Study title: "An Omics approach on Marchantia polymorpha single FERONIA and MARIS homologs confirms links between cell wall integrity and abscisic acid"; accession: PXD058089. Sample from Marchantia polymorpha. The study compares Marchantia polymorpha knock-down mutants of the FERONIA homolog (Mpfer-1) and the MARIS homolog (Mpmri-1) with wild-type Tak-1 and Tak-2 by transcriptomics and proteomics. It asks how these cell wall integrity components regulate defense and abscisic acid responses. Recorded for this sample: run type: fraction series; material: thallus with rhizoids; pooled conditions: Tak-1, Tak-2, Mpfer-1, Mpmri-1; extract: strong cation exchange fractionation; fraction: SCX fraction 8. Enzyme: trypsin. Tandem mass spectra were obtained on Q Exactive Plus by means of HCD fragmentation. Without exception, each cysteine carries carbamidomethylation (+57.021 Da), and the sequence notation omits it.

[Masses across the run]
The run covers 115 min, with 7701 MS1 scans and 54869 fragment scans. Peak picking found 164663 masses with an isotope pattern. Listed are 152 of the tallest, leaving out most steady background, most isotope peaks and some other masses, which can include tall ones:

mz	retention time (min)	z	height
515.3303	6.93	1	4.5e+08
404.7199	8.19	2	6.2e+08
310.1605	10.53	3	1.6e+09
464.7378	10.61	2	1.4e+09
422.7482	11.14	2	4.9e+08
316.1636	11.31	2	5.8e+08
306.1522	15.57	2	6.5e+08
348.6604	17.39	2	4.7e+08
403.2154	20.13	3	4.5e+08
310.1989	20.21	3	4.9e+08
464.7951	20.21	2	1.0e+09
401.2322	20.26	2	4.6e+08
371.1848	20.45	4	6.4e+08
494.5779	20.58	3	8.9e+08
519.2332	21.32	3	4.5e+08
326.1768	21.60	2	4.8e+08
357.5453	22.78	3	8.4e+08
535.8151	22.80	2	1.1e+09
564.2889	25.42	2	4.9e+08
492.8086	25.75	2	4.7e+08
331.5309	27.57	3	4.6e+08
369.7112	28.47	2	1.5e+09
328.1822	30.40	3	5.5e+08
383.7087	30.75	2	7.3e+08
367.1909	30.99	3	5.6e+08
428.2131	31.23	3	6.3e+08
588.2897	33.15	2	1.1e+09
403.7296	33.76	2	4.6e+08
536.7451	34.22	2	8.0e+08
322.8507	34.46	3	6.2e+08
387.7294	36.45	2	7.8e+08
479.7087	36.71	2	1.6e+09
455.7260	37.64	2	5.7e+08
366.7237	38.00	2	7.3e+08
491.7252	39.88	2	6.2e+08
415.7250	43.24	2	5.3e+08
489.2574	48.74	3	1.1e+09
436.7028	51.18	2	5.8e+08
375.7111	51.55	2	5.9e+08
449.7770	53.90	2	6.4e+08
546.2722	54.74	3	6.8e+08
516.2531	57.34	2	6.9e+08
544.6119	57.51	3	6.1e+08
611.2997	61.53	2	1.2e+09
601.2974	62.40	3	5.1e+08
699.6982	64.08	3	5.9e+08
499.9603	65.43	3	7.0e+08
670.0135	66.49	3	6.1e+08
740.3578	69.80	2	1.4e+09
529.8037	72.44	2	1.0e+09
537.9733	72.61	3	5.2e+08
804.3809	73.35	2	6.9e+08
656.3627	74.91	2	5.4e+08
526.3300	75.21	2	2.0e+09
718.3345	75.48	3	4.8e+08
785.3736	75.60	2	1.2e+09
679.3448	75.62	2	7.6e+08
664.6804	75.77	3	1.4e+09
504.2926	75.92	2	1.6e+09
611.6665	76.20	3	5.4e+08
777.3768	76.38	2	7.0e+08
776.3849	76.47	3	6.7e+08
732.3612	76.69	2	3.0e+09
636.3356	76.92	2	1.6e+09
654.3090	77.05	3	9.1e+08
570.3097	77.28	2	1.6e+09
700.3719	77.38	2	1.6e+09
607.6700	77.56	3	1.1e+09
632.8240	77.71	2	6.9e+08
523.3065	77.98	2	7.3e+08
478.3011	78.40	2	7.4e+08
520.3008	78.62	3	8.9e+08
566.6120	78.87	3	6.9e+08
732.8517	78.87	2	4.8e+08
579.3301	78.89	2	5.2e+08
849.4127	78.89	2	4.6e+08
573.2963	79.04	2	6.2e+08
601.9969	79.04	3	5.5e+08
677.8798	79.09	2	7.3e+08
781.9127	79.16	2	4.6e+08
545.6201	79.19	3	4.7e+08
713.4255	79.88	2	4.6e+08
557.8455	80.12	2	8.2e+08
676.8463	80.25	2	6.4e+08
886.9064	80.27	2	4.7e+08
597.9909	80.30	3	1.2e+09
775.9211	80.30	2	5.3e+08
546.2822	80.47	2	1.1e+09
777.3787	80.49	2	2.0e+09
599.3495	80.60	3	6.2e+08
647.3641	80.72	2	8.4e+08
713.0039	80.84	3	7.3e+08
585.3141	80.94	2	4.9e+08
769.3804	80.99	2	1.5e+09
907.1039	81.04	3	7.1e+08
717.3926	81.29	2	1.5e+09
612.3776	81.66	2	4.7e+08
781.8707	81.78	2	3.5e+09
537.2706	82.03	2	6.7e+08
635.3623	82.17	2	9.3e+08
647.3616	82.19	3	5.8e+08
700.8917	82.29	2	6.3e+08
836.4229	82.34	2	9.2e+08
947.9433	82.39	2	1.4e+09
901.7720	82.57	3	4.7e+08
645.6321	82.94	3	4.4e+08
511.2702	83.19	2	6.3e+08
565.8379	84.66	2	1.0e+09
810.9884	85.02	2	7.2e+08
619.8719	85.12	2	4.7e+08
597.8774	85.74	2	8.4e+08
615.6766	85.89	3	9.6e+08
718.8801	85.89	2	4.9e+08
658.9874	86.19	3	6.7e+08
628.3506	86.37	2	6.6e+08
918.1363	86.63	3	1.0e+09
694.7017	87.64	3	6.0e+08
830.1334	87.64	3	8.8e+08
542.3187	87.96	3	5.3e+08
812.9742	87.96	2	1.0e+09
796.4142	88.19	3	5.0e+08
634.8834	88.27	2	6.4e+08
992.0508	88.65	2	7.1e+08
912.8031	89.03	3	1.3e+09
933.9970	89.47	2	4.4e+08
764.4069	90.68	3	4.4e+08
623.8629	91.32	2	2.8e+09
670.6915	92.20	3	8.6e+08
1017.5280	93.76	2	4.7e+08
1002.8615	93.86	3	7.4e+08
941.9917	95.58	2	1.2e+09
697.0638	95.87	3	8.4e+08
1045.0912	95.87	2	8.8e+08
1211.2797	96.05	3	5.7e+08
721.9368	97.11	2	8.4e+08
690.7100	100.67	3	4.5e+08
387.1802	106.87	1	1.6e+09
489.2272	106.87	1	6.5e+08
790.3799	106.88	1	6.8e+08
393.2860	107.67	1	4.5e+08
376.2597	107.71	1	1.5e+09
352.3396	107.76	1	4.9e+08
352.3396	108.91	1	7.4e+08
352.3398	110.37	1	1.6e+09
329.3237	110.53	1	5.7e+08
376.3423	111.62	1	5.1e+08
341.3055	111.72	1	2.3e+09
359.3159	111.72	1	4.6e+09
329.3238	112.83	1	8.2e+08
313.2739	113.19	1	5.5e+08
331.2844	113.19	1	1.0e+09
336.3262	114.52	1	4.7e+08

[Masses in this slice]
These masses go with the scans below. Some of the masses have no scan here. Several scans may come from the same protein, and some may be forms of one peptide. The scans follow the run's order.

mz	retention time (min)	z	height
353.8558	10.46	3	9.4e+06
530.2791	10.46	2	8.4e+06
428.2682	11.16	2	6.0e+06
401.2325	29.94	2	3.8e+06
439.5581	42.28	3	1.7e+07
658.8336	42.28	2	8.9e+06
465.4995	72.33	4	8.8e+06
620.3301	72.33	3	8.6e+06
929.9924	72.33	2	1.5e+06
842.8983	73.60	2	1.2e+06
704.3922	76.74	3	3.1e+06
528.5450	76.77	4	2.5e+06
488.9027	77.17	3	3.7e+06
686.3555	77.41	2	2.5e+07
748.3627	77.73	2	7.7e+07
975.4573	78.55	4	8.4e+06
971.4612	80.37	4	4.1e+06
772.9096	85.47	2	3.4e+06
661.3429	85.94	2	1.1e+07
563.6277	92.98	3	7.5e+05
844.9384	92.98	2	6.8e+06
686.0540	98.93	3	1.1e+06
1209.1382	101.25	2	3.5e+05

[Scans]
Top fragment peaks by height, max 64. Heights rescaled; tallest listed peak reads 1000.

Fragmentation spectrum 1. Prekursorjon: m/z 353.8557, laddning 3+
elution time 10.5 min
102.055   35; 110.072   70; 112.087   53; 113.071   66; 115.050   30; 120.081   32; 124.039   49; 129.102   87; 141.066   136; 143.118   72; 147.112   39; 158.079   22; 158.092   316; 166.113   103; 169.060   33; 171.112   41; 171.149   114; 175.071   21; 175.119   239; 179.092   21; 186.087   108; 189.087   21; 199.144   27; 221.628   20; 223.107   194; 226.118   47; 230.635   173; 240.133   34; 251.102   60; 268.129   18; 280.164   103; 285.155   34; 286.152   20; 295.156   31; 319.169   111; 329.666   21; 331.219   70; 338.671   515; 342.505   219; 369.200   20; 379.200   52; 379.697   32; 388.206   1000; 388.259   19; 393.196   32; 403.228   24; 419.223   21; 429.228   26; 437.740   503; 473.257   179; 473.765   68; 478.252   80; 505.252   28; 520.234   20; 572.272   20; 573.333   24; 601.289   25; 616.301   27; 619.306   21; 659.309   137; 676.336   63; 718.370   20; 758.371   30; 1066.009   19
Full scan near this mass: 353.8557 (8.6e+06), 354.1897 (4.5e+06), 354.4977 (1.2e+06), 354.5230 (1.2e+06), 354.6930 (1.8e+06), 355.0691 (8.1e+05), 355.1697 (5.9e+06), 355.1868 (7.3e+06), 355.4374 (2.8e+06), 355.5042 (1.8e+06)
Assignment: NAVVSEERR - 0.99
Matched peaks: immonium E = 102.055 | immonium R-NH3 = 112.087 | int(AV-CO) = 143.118 | a2 = 158.092 | y2++ = 166.113 | b2-NH3 = 169.060 | int(AV) = 171.112 | int(VV-CO) = 171.149 | y1 = 175.119 | b2 = 186.087 | int(VV) = 199.144 | y3-H2O++ = 221.628 | y3++ = 230.635 | b3-NH3 = 268.129 | b3 = 285.155 | y4-H2O++ = 286.152 | y4++ = 295.156 | y5-H2O++ = 329.666 | y2 = 331.219 | y5++ = 338.671 | y6-H2O++ = 379.200 | y6-NH3++ = 379.697 | y6++ = 388.206 | y7-NH3++ = 429.228 | y7++ = 437.740 | y8++ = 473.257 | y4-NH3 = 572.272 | y5-NH3 = 659.309 | y5 = 676.336 | y6-NH3 = 758.371

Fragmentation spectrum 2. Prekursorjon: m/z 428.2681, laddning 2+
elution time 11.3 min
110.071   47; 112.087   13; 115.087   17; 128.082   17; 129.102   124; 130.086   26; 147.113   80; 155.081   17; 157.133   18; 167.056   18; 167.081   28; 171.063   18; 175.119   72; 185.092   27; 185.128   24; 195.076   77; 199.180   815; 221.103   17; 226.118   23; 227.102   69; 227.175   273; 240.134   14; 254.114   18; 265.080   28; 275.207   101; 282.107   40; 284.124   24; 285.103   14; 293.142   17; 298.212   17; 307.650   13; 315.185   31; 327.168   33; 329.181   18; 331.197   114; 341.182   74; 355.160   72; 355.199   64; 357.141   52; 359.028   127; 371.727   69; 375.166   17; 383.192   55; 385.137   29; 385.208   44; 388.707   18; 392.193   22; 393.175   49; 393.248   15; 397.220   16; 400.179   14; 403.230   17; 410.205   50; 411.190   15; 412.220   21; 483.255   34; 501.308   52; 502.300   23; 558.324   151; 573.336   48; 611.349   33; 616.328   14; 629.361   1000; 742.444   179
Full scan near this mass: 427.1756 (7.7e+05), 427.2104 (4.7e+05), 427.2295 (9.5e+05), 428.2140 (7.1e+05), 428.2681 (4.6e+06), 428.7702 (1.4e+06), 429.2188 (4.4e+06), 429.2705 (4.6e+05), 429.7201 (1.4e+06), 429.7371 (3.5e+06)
Assignment: IIAGPEKK - 0.99
Matched peaks: y1-H2O = 129.102 | y1-NH3 = 130.086 | y1 = 147.113 | int(GP) = 155.081 | int(IA-CO) = 157.133 | int(IA) = 185.128 | a2 = 199.180 | int(AGP) = 226.118 | int(PE) = 227.102 | b2 = 227.175 | y2 = 275.207 | int(GPE) = 284.124 | b3 = 298.212 | y6++ = 315.185 | int(AGPE) = 355.160 | int(PEK) = 355.199 | y7++ = 371.727 | int(GPEK) = 412.220 | y4 = 501.308 | y5 = 558.324 | y6-H2O = 611.349 | y6 = 629.361 | y7 = 742.444

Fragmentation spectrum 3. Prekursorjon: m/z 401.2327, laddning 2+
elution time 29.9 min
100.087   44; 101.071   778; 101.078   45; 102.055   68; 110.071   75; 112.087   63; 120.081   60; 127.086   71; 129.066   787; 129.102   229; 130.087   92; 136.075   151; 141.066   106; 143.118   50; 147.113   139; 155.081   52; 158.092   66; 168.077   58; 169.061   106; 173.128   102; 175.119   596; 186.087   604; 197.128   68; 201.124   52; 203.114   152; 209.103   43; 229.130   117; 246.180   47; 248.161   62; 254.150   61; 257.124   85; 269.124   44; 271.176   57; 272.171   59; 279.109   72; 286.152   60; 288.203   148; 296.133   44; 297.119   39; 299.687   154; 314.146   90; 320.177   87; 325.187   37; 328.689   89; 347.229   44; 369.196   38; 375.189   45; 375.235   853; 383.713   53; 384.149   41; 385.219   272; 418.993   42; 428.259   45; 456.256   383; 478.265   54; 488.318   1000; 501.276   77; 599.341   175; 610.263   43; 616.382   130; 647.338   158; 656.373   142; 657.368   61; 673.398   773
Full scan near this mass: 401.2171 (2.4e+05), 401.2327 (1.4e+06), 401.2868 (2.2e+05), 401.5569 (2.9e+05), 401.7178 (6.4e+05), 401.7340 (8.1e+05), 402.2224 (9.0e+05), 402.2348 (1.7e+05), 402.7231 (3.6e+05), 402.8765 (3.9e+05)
Assignment: GAGQISIR - 0.99
Matched peaks: a2 = 101.071 | immonium R-NH3 = 112.087 | b2 = 129.066 | a3 = 158.092 | b3-H2O = 168.077 | int(IS-CO) = 173.128 | y1 = 175.119 | b3 = 186.087 | int(IS) = 201.124 | int(AGQ) = 257.124 | y2-NH3 = 271.176 | a4 = 286.152 | y2 = 288.203 | b4-H2O = 296.133 | b4-NH3 = 297.119 | y5-H2O++ = 299.687 | b4 = 314.146 | y6-NH3++ = 328.689 | y3 = 375.235 | y4 = 488.318 | y5 = 616.382 | y6-NH3 = 656.373 | y6 = 673.398

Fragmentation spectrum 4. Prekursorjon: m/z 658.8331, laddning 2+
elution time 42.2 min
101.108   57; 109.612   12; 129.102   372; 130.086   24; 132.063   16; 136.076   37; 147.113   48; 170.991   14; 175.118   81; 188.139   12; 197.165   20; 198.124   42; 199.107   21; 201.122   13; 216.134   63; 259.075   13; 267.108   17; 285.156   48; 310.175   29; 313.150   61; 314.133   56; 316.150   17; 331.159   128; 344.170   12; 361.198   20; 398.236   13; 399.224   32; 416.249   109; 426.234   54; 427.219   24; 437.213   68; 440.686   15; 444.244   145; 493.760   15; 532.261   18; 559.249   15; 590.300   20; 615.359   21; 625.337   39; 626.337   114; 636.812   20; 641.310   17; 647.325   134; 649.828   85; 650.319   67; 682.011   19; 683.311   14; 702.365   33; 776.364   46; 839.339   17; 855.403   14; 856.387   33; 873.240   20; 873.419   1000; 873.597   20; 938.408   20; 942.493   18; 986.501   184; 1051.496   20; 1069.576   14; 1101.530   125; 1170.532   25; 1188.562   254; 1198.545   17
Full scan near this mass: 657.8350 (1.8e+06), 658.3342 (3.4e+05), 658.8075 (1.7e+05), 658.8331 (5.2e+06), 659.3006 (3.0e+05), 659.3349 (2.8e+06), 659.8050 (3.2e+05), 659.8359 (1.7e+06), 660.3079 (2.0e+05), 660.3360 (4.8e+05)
Assignment: KSDLPEGTQWR - 0.99
Matched peaks: a1 = 101.108 | y1 = 175.118 | a2 = 188.139 | b2-H2O = 198.124 | b2-NH3 = 199.107 | b2 = 216.134 | b3-H2O = 313.150 | b3-NH3 = 314.133 | int(SDL) = 316.150 | b3 = 331.159 | y2-NH3 = 344.170 | y2 = 361.198 | a4 = 416.249 | b4-H2O = 426.234 | b4-NH3 = 427.219 | y7++ = 437.213 | b4 = 444.244 | y8++ = 493.760 | y4 = 590.300 | y5 = 647.325 | p-H2O++ = 649.828 | p-NH3++ = 650.319 | y6 = 776.364 | y7-H2O = 855.403 | y7-NH3 = 856.387 | y7 = 873.419 | y8 = 986.501 | y9 = 1101.530 | y10 = 1188.562

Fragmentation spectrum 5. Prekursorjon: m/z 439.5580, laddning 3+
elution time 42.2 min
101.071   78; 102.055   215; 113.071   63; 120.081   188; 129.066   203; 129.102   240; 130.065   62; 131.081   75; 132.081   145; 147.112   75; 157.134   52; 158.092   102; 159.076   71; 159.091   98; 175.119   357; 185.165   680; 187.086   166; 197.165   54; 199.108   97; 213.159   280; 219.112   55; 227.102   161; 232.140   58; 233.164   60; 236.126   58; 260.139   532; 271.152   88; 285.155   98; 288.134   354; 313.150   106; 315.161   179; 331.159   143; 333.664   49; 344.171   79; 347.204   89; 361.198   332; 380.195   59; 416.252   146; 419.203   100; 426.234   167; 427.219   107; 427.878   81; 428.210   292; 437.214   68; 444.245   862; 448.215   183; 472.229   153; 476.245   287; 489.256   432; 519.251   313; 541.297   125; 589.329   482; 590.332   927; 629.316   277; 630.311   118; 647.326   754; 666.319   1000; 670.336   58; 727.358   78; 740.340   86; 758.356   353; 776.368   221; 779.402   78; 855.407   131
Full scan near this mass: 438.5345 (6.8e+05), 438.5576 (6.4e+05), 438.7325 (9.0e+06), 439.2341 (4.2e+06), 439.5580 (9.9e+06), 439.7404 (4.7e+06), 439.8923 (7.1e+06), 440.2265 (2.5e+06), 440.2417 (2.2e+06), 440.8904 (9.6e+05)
Same neutral mass as scan 4, in a different charge state and at about the same time. Recurring here: that scan's b3, b4, y1, y2, y5, y6 and y7++.
Assignment: KSDLPEGTQWR - 0.99
Matched peaks: immonium Q = 101.071 | immonium E = 102.055 | int(GT-CO) = 131.081 | y1-NH3 = 158.092 | int(GT) = 159.076 | immonium W = 159.091 | y1 = 175.119 | b2-NH3 = 199.108 | int(PE) = 227.102 | b5++ = 271.152 | b3-H2O = 313.150 | y5-H2O++ = 315.161 | b3 = 331.159 | y2-NH3 = 344.171 | y2 = 361.198 | a4 = 416.252 | b4-H2O = 426.234 | b4-NH3 = 427.219 | y7-H2O++ = 428.210 | y7++ = 437.214 | b4 = 444.245 | y3-NH3 = 472.229 | y3 = 489.256 | b5 = 541.297 | y5-H2O = 629.316 | y5 = 647.326 | b6 = 670.336 | b7 = 727.358 | y6-H2O = 758.356 | y6 = 776.368 | y7-H2O = 855.407

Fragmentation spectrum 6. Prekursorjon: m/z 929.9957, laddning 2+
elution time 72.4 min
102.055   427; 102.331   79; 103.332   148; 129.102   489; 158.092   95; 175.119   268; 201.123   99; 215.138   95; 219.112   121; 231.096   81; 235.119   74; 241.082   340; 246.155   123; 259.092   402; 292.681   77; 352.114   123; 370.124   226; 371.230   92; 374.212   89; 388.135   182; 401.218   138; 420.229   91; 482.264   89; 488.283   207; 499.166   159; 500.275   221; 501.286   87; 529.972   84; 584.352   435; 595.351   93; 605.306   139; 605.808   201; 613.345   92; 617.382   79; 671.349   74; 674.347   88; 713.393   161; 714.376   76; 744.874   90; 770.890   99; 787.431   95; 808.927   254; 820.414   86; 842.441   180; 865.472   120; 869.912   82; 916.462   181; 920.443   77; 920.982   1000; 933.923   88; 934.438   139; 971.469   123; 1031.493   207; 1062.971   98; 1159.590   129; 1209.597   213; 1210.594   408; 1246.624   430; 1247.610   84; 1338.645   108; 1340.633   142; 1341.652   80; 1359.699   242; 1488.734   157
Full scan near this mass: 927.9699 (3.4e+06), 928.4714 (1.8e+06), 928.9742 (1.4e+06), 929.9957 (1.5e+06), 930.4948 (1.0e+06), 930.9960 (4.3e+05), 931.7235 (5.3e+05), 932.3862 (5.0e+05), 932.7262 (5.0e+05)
Assignment: ELKEISKDEIADALER - 0.99
Matched peaks: a1 = 102.055 | y1-NH3 = 158.092 | y1 = 175.119 | int(IS) = 201.123 | a2 = 215.138 | b3 = 371.230 | b4-H2O = 482.264 | y4 = 488.283 | b4 = 500.275 | b5-H2O = 595.351 | b5 = 613.345 | y12-H2O++ = 671.349 | y6 = 674.347 | y13++ = 744.874 | y7 = 787.431 | y14++ = 808.927 | y15++ = 865.472 | y8 = 916.462 | p-H2O++ = 920.982 | y9 = 1031.493 | y10 = 1159.590 | y11 = 1246.624 | y12 = 1359.699 | y13 = 1488.734

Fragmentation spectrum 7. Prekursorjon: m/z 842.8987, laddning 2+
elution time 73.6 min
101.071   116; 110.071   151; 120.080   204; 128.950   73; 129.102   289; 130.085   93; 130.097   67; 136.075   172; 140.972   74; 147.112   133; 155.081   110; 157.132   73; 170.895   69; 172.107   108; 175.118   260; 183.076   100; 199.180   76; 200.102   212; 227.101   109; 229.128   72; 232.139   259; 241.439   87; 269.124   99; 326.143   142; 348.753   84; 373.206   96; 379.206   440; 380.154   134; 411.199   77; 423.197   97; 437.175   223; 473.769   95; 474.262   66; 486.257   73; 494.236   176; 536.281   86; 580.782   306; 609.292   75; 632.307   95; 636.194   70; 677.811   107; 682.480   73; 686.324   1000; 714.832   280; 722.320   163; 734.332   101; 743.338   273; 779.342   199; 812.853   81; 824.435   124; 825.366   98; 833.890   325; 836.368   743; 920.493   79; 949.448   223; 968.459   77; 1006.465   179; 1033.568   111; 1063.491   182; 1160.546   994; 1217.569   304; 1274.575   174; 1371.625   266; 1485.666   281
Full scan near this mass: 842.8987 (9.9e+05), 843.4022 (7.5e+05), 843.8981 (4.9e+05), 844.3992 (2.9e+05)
Assignment: AQGGPGGPGGLGGPMDFGR - 0.99
Matched peaks: immonium Q = 101.071 | immonium F = 120.080 | int(GP) = 155.081 | a2 = 172.107 | y1 = 175.118 | b2-NH3 = 183.076 | b2 = 200.102 | a3 = 229.128 | y2 = 232.139 | int(GGPG) = 269.124 | y3 = 379.206 | b5 = 411.199 | int(PGGPGG) = 423.197 | y4 = 494.236 | y12++ = 580.782 | y13++ = 609.292 | y15-NH3++ = 677.811 | y15++ = 686.324 | y16++ = 714.832 | y6 = 722.320 | y17-H2O++ = 734.332 | y17++ = 743.338 | y7 = 779.342 | p-H2O++ = 833.890 | y8 = 836.368 | y9 = 949.448 | y10 = 1006.465 | y11 = 1063.491 | y12 = 1160.546 | y13 = 1217.569 | y14 = 1274.575 | y15 = 1371.625 | y17 = 1485.666

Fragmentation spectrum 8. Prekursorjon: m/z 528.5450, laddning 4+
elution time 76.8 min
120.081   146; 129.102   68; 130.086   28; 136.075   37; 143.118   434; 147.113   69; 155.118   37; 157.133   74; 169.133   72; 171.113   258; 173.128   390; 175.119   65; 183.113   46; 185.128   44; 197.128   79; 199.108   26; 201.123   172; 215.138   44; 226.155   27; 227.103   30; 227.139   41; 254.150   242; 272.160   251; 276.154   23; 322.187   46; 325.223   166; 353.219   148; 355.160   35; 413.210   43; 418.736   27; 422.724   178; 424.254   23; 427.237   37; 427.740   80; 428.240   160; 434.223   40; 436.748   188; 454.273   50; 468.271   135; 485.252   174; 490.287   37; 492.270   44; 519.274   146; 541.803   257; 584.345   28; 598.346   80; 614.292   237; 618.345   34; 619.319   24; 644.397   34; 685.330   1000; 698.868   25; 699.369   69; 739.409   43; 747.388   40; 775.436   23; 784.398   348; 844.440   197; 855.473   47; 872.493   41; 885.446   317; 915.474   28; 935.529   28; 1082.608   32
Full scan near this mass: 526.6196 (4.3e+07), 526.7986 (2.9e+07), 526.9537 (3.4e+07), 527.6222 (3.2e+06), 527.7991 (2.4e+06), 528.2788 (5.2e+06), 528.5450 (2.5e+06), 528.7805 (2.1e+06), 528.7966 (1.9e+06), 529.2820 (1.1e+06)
Assignment: KRDEPLPVFIAPEQTLEK via the M+1 peak - 0.99
Matched peaks: immonium F = 120.081 | y1-H2O = 129.102 | y1-NH3 = 130.086 | y1 = 147.113 | y2 = 276.154 | b7++ = 418.736 | y7++ = 422.724 | b8++ = 468.271 | y4 = 490.287 | b9++ = 541.803 | b10++ = 598.346 | y5 = 618.345 | b6 = 739.409 | y6 = 747.388 | y7 = 844.440 | y8 = 915.474 | b8 = 935.529 | b9 = 1082.608

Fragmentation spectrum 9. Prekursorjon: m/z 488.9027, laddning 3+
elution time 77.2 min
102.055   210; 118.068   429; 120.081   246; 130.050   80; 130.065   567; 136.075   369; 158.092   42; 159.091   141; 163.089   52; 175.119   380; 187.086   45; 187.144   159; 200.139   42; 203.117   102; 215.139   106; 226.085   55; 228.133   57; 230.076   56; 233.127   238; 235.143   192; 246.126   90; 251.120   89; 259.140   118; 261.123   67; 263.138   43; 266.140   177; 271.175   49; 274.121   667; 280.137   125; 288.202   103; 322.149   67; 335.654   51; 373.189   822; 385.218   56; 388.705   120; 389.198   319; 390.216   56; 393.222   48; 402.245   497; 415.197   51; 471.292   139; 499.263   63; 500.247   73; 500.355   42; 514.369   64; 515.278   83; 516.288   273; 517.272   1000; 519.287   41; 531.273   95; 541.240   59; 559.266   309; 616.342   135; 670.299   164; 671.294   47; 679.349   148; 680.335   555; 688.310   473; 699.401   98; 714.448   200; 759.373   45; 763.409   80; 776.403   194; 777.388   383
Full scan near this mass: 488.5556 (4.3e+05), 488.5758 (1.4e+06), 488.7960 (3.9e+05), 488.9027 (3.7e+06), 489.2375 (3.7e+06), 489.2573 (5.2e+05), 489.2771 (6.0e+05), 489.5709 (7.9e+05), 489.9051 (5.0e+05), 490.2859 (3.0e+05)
Assignment: unassigned

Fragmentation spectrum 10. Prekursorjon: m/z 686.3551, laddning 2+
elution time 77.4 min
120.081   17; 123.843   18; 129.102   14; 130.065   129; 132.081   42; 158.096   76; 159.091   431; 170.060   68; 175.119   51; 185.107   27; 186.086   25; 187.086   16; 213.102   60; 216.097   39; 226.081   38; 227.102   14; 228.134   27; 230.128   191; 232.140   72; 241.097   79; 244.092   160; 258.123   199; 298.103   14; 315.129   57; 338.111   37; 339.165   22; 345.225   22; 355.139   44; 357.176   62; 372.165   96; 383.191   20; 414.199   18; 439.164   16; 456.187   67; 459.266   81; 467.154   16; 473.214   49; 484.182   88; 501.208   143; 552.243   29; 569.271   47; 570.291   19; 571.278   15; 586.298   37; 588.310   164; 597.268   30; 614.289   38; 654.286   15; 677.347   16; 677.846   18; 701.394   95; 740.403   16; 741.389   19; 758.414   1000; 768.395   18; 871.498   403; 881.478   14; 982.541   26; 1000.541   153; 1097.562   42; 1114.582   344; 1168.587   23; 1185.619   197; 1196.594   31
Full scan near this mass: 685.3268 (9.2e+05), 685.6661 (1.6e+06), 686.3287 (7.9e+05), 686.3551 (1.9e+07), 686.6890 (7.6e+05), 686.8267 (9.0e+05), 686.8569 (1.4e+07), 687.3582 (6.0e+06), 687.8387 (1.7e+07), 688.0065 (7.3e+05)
Assignment: WANEIGIENLGR - 0.99
Matched peaks: immonium W = 159.091 | y1 = 175.119 | int(AN) = 186.086 | int(NE-CO) = 216.097 | int(NE-H2O) = 226.081 | int(NL) = 228.134 | a2 = 230.128 | y2 = 232.140 | int(NE) = 244.092 | b2 = 258.123 | int(ANE) = 315.129 | int(NEI-H2O) = 339.165 | y3 = 345.225 | b3-NH3 = 355.139 | int(NEI) = 357.176 | b3 = 372.165 | int(NEIG) = 414.199 | y4 = 459.266 | a4 = 473.214 | b4-NH3 = 484.182 | b4 = 501.208 | y5-NH3 = 571.278 | a5 = 586.298 | y5 = 588.310 | b5-NH3 = 597.268 | b5 = 614.289 | b6-NH3 = 654.286 | p-H2O++ = 677.347 | p-NH3++ = 677.846 | y6 = 701.394 | y7-H2O = 740.403 | y7-NH3 = 741.389 | y7 = 758.414 | y8 = 871.498 | y9 = 1000.541 | y10-NH3 = 1097.562 | y10 = 1114.582 | y11-NH3 = 1168.587 | y11 = 1185.619

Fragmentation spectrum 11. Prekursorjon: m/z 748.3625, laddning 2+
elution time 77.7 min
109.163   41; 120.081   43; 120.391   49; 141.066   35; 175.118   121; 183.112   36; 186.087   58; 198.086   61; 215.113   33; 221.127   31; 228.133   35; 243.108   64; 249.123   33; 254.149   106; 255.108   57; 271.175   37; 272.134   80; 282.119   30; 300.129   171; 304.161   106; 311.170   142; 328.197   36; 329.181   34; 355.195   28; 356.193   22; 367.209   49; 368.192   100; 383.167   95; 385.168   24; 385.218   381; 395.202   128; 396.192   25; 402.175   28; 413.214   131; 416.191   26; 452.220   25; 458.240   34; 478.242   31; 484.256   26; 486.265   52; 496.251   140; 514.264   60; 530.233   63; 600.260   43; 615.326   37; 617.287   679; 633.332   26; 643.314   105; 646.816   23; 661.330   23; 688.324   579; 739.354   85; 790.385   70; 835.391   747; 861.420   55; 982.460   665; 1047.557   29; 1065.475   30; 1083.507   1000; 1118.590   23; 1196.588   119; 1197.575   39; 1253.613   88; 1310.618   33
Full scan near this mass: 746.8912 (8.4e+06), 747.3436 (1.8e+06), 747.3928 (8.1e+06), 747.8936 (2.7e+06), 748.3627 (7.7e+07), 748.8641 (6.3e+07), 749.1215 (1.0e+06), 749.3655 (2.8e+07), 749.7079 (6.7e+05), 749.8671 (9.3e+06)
Assignment: GGAGGLTFFAPSEER - 0.99
Matched peaks: immonium F = 120.081 | y1 = 175.118 | b3 = 186.087 | a4 = 215.113 | int(TF-CO) = 221.127 | int(GGL) = 228.133 | b4 = 243.108 | int(TF) = 249.123 | a5 = 272.134 | b5-H2O = 282.119 | b5 = 300.129 | y2 = 304.161 | int(GGLT) = 329.181 | int(APSE) = 385.168 | a6 = 385.218 | b6-H2O = 395.202 | int(TFF) = 396.192 | b6 = 413.214 | a7 = 486.265 | b7-H2O = 496.251 | b7 = 514.264 | y5-NH3 = 600.260 | y5 = 617.287 | a8 = 633.332 | b8-H2O = 643.314 | y12-H2O++ = 646.816 | b8 = 661.330 | y6 = 688.324 | p-H2O++ = 739.354 | b9-H2O = 790.385 | y7 = 835.391 | b10-H2O = 861.420 | y8 = 982.460 | y9 = 1083.507 | y10 = 1196.588 | y11 = 1253.613

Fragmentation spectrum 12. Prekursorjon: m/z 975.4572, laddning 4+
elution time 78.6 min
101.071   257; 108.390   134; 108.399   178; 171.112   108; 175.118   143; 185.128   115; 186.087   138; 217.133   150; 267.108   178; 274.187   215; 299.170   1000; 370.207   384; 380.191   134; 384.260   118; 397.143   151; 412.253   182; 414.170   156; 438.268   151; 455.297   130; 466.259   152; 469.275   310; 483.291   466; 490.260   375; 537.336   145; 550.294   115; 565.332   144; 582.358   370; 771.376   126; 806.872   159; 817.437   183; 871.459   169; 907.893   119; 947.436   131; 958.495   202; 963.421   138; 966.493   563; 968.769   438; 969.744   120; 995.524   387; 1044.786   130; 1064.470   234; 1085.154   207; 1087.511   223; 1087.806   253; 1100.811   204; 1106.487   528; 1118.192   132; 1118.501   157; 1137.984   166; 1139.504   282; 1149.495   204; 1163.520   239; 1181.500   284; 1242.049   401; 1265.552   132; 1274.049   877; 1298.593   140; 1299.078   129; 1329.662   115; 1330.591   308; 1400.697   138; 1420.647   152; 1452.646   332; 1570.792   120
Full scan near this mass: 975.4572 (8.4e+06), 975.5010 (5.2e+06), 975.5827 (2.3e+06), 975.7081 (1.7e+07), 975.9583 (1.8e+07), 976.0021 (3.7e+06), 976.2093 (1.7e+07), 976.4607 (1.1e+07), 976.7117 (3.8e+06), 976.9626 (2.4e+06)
Assignment: IGQLAVGGAGGNPFLGQSM[Oxidation]GQQSDHSM[Oxidation]HTADVIDSEVR - 0.90
Matched peaks: immonium Q = 101.071 | b2 = 171.112 | y1 = 175.118 | int(LA) = 185.128 | int(GQ) = 186.087 | y2 = 274.187 | b3 = 299.170 | int(GQLA) = 370.207 | a4 = 384.260 | b4 = 412.253 | a5 = 455.297 | b5-NH3 = 466.259 | b5 = 483.291 | y4 = 490.260 | b6-NH3 = 565.332 | b6 = 582.358 | y14++ = 806.872 | y7 = 817.437 | y16++ = 907.893 | y17-NH3++ = 963.421 | y26+++ = 968.769 | b12 = 995.524 | y29+++ = 1044.786 | y19++ = 1064.470 | y10-NH3 = 1087.511 | y32+++ = 1106.487 | y20++ = 1137.984 | y33+++ = 1139.504 | y21-CH4SO++ = 1149.495 | y21++ = 1181.500 | y23-CH4SO++ = 1242.049 | y23++ = 1274.049 | y24-CH4SO++ = 1298.593 | y24++ = 1330.591 | y26-CH4SO++ = 1420.647 | y26++ = 1452.646
Further peaks fit a co-eluting peptide: EHLGLAELESPTGDGGVLR, 2+, precursor 975.50. Ions: b2 = 267.108 | b3 = 380.191 | b5 = 550.294 | y9 = 871.459 | y10 = 958.495 | y13 = 1329.662 | y14 = 1400.697 | y16 = 1570.792

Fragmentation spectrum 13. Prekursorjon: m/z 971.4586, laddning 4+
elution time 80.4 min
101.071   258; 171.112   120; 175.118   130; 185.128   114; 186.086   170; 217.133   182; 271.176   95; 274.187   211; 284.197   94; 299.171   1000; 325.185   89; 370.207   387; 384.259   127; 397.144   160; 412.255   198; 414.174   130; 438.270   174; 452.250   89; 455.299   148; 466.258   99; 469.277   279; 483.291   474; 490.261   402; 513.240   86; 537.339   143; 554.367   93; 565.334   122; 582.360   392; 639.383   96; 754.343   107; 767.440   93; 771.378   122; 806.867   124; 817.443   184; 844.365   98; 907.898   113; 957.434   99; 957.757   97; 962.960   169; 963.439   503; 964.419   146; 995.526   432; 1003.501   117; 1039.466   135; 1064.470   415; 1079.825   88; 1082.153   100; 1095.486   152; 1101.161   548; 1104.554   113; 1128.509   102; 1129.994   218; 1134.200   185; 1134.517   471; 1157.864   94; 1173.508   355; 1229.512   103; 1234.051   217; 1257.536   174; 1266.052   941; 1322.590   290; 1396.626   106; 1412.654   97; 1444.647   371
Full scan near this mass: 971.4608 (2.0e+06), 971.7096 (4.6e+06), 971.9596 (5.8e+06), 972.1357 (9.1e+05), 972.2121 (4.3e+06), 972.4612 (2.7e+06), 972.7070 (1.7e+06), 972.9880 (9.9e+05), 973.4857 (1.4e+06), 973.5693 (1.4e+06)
Against scan 12, this peptide measures about 15.99 Da lighter. Shared peaks include that scan's b12, y1, y2, y4, y7, y14++, y16++ and y19++. Moved by the same mass, divided by the ion's charge: scan 12's y20++ to 1129.994, y21++ to 1173.508, y23++ to 1266.052, y24++ to 1322.590, y26++ to 1444.647.
Assignment: IGQLAVGGAGGNPFLGQSMGQQSDHSM[Oxidation]HTADVIDSEVR - 0.99
Matched peaks: immonium Q = 101.071 | b2 = 171.112 | y1 = 175.118 | int(LA) = 185.128 | int(GQ) = 186.086 | a3 = 271.176 | y2 = 274.187 | int(LAV) = 284.197 | b3 = 299.171 | int(GQLA) = 370.207 | a4 = 384.259 | b4 = 412.255 | a5 = 455.299 | b5-NH3 = 466.258 | b5 = 483.291 | y4 = 490.261 | a6 = 554.367 | b6-NH3 = 565.334 | b6 = 582.360 | b7 = 639.383 | b9 = 767.440 | y14++ = 806.867 | y7 = 817.443 | y23+++ = 844.365 | y16++ = 907.898 | y26+++ = 963.439 | b12 = 995.526 | y9 = 1003.501 | y29+++ = 1039.466 | y19++ = 1064.470 | y31+++ = 1082.153 | y32+++ = 1101.161 | y10 = 1104.554 | y20++ = 1129.994 | y34+++ = 1157.864 | y21++ = 1173.508 | y23-CH4SO++ = 1234.051 | y23-NH3++ = 1257.536 | y23++ = 1266.052 | y24++ = 1322.590 | y26-CH4SO++ = 1412.654 | y26++ = 1444.647

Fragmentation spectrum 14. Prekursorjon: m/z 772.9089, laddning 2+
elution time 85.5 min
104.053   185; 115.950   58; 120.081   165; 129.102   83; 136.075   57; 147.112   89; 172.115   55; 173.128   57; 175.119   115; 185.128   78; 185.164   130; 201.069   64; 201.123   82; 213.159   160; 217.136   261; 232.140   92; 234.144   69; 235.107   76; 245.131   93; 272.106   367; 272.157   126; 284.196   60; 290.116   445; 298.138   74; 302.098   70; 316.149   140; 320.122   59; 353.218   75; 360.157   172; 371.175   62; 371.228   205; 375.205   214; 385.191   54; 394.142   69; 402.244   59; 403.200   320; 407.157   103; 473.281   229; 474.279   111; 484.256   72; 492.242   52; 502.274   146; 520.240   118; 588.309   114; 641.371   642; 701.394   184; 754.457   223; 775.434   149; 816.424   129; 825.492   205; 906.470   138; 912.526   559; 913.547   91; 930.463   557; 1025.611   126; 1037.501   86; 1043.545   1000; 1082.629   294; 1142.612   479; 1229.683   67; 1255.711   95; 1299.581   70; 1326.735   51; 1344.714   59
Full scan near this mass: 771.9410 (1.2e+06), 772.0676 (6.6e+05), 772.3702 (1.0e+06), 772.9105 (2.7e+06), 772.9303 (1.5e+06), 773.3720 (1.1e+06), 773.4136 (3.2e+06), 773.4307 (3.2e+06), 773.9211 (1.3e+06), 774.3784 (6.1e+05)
Assignment: MSALVINDLDAGLGR - 0.99
Matched peaks: immonium M = 104.053 | y1 = 175.119 | int(AL) = 185.128 | int(LV-CO) = 185.164 | b2-H2O = 201.069 | int(LV) = 213.159 | y2 = 232.140 | b3-H2O = 272.106 | int(SAL) = 272.157 | int(ALV) = 284.196 | b3 = 290.116 | int(SALV) = 371.228 | a4 = 375.205 | b4-H2O = 385.191 | y4 = 402.244 | b4 = 403.200 | y5 = 473.281 | b5-H2O = 484.256 | b5 = 502.274 | y6 = 588.309 | y7 = 701.394 | y8 = 816.424 | y9 = 930.463 | y10 = 1043.545 | y11 = 1142.612 | y12 = 1255.711 | y13 = 1326.735

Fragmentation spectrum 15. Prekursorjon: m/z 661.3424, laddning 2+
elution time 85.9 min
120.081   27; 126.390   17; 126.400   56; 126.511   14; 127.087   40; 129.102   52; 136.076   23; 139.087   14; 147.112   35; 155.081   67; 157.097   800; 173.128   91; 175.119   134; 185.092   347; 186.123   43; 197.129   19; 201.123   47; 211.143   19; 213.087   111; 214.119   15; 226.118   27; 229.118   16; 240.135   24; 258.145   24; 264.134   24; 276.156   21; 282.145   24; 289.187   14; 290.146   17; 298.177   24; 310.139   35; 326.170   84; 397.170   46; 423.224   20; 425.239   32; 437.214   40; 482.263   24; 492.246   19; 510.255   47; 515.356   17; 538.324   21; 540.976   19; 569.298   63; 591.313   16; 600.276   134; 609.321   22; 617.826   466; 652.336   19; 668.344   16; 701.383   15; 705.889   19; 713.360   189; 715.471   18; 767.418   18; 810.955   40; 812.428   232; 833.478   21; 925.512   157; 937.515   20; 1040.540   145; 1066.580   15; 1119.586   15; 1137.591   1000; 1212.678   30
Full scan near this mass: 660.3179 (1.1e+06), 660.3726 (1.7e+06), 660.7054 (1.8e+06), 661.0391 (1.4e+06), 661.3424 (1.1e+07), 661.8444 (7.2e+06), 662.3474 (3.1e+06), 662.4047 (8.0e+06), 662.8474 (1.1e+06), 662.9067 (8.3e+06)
Assignment: SPPDIVLYFDR - 0.99
Matched peaks: immonium F = 120.081 | immonium Y = 136.076 | a2 = 157.097 | y1 = 175.119 | b2 = 185.092 | int(DI-CO) = 201.123 | int(PD) = 213.087 | int(DI) = 229.118 | b3-H2O = 264.134 | b3 = 282.145 | y2 = 290.146 | int(PPD) = 310.139 | int(PDI) = 326.170 | b4 = 397.170 | int(PPDI) = 423.224 | int(PDIV) = 425.239 | y3 = 437.214 | a5 = 482.263 | b5-H2O = 492.246 | b5 = 510.255 | int(PDIVL) = 538.324 | y9++ = 569.298 | b6-H2O = 591.313 | y4 = 600.276 | b6 = 609.321 | y10++ = 617.826 | p-H2O++ = 652.336 | int(PDIVLY) = 701.383 | y5 = 713.360 | y6 = 812.428 | y7 = 925.512 | y8 = 1040.540 | y9-H2O = 1119.586 | y9 = 1137.591

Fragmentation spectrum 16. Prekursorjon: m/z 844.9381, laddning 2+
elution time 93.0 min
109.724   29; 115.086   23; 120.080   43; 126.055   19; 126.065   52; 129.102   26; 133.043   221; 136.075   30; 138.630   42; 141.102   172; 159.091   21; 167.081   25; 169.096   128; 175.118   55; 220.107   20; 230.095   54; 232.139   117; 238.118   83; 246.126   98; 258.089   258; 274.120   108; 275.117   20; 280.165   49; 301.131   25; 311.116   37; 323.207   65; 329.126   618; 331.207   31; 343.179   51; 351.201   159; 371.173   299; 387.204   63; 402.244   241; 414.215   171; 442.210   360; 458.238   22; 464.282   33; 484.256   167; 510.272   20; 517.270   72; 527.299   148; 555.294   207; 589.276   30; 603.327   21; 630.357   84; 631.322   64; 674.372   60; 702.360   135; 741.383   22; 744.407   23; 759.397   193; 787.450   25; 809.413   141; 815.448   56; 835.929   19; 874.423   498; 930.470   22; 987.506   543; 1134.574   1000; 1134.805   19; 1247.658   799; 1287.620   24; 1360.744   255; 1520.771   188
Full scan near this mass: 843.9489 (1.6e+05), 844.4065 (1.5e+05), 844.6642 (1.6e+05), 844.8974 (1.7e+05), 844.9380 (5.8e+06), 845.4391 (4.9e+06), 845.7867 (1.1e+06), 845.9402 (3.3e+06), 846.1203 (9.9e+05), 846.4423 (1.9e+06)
Assignment: APCILFIDEIDAVGR - 0.99
Matched peaks: immonium F = 120.080 | immonium C(cam) = 133.043 | a2 = 141.102 | b2 = 169.096 | y1 = 175.118 | int(PC-CO) = 230.095 | y2 = 232.139 | int(CI-CO) = 246.126 | int(PC) = 258.089 | int(CI) = 274.120 | a3 = 301.131 | b3-H2O = 311.116 | b3 = 329.126 | y3 = 331.207 | int(PCI) = 371.173 | int(CIL) = 387.204 | y4 = 402.244 | a4 = 414.215 | b4 = 442.210 | int(PCIL) = 484.256 | y5 = 517.270 | a5 = 527.299 | b5 = 555.294 | y6 = 630.357 | int(PCILF) = 631.322 | a6 = 674.372 | b6 = 702.360 | y7-H2O = 741.383 | int(PCILFI) = 744.407 | y7 = 759.397 | a7 = 787.450 | y14++ = 809.413 | b7 = 815.448 | p-H2O++ = 835.929 | y8 = 874.423 | b8 = 930.470 | y9 = 987.506 | y10 = 1134.574 | y11 = 1247.658 | b11 = 1287.620 | y12 = 1360.744 | y13 = 1520.771

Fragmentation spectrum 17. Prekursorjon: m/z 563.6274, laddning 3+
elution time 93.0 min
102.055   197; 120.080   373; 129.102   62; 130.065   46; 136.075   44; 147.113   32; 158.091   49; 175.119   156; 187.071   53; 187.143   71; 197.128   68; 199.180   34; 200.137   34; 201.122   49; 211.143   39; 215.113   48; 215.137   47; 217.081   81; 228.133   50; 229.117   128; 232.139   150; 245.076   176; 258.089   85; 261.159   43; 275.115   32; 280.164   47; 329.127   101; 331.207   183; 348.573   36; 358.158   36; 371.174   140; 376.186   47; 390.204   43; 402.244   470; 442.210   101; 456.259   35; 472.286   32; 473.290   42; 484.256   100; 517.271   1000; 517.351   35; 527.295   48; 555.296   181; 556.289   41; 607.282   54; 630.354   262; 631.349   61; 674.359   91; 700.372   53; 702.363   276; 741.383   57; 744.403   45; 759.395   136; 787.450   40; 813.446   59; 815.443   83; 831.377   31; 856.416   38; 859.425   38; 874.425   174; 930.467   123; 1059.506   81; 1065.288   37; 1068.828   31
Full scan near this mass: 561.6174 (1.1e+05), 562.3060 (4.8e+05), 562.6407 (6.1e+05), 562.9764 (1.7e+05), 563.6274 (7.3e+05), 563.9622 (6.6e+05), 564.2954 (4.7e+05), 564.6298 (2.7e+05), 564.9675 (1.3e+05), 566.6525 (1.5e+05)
Same neutral mass as scan 16, at another charge and at about the same time. Recurring here: scan 16's y1, y2, y3, y4, y5, y6, y7 and y8.
Assignment: APCILFIDEIDAVGR - 0.99
Matched peaks: immonium E = 102.055 | immonium F = 120.080 | y1-NH3 = 158.091 | y1 = 175.119 | int(DA) = 187.071 | int(ID-CO) = 201.122 | y2-NH3 = 215.113 | int(DE-CO) = 217.081 | int(AVG) = 228.133 | int(ID) = 229.117 | y2 = 232.139 | int(DE) = 245.076 | int(PC) = 258.089 | int(LF) = 261.159 | b3 = 329.127 | y3 = 331.207 | int(IDE) = 358.158 | int(PCI) = 371.174 | int(FID) = 376.186 | y4 = 402.244 | b4 = 442.210 | int(PCIL) = 484.256 | y5 = 517.271 | a5 = 527.295 | b5 = 555.296 | y6 = 630.354 | b6 = 702.363 | y7-H2O = 741.383 | int(PCILFI) = 744.403 | y7 = 759.395 | a7 = 787.450 | b7 = 815.443 | y8-H2O = 856.416 | y8 = 874.425 | b8 = 930.467 | b9 = 1059.506

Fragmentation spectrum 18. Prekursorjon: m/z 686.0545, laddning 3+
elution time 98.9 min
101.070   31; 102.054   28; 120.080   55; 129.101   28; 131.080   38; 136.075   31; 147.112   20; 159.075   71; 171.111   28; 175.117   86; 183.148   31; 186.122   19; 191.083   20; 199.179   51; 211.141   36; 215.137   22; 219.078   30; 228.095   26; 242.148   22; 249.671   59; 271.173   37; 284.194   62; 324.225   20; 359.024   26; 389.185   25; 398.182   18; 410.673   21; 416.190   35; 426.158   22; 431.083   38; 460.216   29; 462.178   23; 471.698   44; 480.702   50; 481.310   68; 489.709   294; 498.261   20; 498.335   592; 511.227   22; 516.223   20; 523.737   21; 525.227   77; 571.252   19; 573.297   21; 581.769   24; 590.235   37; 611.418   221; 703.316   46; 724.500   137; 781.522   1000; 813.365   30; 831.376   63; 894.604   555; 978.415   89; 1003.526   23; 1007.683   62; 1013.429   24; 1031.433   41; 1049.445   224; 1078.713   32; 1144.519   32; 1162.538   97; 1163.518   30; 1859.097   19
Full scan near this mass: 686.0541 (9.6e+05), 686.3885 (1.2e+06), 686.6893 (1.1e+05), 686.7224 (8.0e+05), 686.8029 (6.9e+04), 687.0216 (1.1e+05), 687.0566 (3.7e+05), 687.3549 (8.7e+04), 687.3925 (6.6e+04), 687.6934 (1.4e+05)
Assignment: ASSSEQLQM[Oxidation]ALIGLLPIIR - 0.99
Matched peaks: immonium Q = 101.070 | immonium E = 102.054 | a2 = 131.080 | b2 = 159.075 | int(IG) = 171.111 | y1 = 175.117 | int(LP-CO) = 183.148 | int(M[Oxidation]A-CO) = 191.083 | int(LP) = 211.141 | int(M[Oxidation]A) = 219.078 | b3-H2O = 228.095 | int(QL) = 242.148 | y4++ = 249.671 | y2-NH3 = 271.173 | int(LIG) = 284.194 | int(LLP) = 324.225 | int(LQM[Oxidation]) = 389.185 | int(LQM[Oxidation]A) = 460.216 | b5 = 462.178 | y4-NH3 = 481.310 | y4 = 498.335 | b6 = 590.235 | y5 = 611.418 | b7 = 703.316 | y6 = 724.500 | y7 = 781.522 | b8-H2O = 813.365 | b8 = 831.376 | y8 = 894.604 | b9 = 978.415 | y9 = 1007.683 | b10-H2O = 1031.433 | b10 = 1049.445 | b11-H2O = 1144.519 | b11 = 1162.538

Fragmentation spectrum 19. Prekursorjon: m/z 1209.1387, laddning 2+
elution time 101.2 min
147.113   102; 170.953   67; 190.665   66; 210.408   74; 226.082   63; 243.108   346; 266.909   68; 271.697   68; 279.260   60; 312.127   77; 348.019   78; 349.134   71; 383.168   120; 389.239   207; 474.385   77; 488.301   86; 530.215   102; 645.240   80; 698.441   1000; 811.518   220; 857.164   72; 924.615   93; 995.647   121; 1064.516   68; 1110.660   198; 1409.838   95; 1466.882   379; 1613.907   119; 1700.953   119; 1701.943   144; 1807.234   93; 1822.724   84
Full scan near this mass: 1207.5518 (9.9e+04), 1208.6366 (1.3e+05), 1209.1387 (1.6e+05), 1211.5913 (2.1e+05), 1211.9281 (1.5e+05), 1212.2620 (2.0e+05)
Assignment: NQSAEDASFGSIVDALLPLVLEK via the M+1 peak - 0.99
Matched peaks: y1 = 147.113 | b2-NH3 = 226.082 | b2 = 243.108 | b3-H2O = 312.127 | b4-H2O = 383.168 | y3 = 389.239 | y4 = 488.301 | b5 = 530.215 | b6 = 645.240 | y6 = 698.441 | y7 = 811.518 | y8 = 924.615 | y9 = 995.647 | y10 = 1110.660 | y13 = 1409.838 | y14 = 1466.882 | y15 = 1613.907 | y16 = 1700.953 | y16 M+1 = 1701.943

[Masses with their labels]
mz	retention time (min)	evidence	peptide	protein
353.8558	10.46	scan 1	NAVVSEERR	AAA+ ATPase domain-containing protein (A0A176WQF9)
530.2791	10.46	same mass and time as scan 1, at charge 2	NAVVSEERR	AAA+ ATPase domain-containing protein (A0A176WQF9)
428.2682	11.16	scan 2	IIAGPEKK	AAA+ ATPase domain-containing protein (A0A176WQF9)
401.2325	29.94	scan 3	GAGQISIR	AIG1-type G domain-containing protein (A0A176WM66)
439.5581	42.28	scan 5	KSDLPEGTQWR	AAA+ ATPase domain-containing protein (A0A176WQF9)
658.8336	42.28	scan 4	KSDLPEGTQWR	AAA+ ATPase domain-containing protein (A0A176WQF9)
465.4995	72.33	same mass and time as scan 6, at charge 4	ELKEISKDEIADALER	AAA+ ATPase domain-containing protein (A0A176WQF9)
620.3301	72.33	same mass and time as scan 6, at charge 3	ELKEISKDEIADALER	AAA+ ATPase domain-containing protein (A0A176WQF9)
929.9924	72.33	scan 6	ELKEISKDEIADALER	AAA+ ATPase domain-containing protein (A0A176WQF9)
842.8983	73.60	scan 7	AQGGPGGPGGLGGPMDFGR	AAA+ ATPase domain-containing protein (A0A176WQF9)
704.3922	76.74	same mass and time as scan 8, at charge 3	KRDEPLPVFIAPEQTLEK via the M+1 peak	Ribulose bisphosphate carboxylase/oxygenase activase, chloroplastic (A0A2R6X7L7)
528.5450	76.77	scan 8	KRDEPLPVFIAPEQTLEK via the M+1 peak	Ribulose bisphosphate carboxylase/oxygenase activase, chloroplastic (A0A2R6X7L7)
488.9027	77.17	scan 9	unlabelled	-
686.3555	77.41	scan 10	WANEIGIENLGR	Ribulose bisphosphate carboxylase/oxygenase activase, chloroplastic (A0A2R6X7L7)
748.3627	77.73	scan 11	GGAGGLTFFAPSEER	AAA+ ATPase domain-containing protein (A0A176WQF9)
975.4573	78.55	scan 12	IGQLAVGGAGGNPFLGQSM[Oxidation]GQQSDHSM[Oxidation]HTADVIDSEVR	AAA+ ATPase domain-containing protein (A0A176WQF9)
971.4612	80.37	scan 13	IGQLAVGGAGGNPFLGQSMGQQSDHSM[Oxidation]HTADVIDSEVR	AAA+ ATPase domain-containing protein (A0A176WQF9)
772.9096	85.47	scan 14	MSALVINDLDAGLGR	Ribulose bisphosphate carboxylase/oxygenase activase, chloroplastic (A0A2R6X7L7)
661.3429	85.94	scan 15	SPPDIVLYFDR	AIG1-type G domain-containing protein (A0A176WM66)
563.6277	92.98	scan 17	APCILFIDEIDAVGR	AAA+ ATPase domain-containing protein (A0A176WQF9)
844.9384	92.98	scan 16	APCILFIDEIDAVGR	AAA+ ATPase domain-containing protein (A0A176WQF9)
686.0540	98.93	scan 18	ASSSEQLQM[Oxidation]ALIGLLPIIR	AIG1-type G domain-containing protein (A0A176WM66)
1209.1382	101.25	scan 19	NQSAEDASFGSIVDALLPLVLEK via the M+1 peak	AIG1-type G domain-containing protein (A0A176WM66)

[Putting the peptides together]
- Scans 1, 2, 4, 5, 6, 7, 11, 12, 13, 16 and 17: 8 peptides of AAA+ ATPase domain-containing protein (AXG93_2528s1390, A0A176WQF9). These scans cover residues 130-140, 231-249, 357-371, 489-521, 553-567 and 629-666 of its 719 residues.
- Scans 3, 15, 18 and 19: 4 peptides of AIG1-type G domain-containing protein (AXG93_3296s1110, A0A176WM66). These scans cover residues 190-212, 1006-1016 and 1518-1544 of its 1610 residues.
- Scans 8, 10 and 14: 3 peptides of Ribulose bisphosphate carboxylase/oxygenase activase, chloroplastic (MARPO_0031s0065, A0A2R6X7L7). These scans cover residues 281-295, 419-430 and 436-453 of its 490 residues.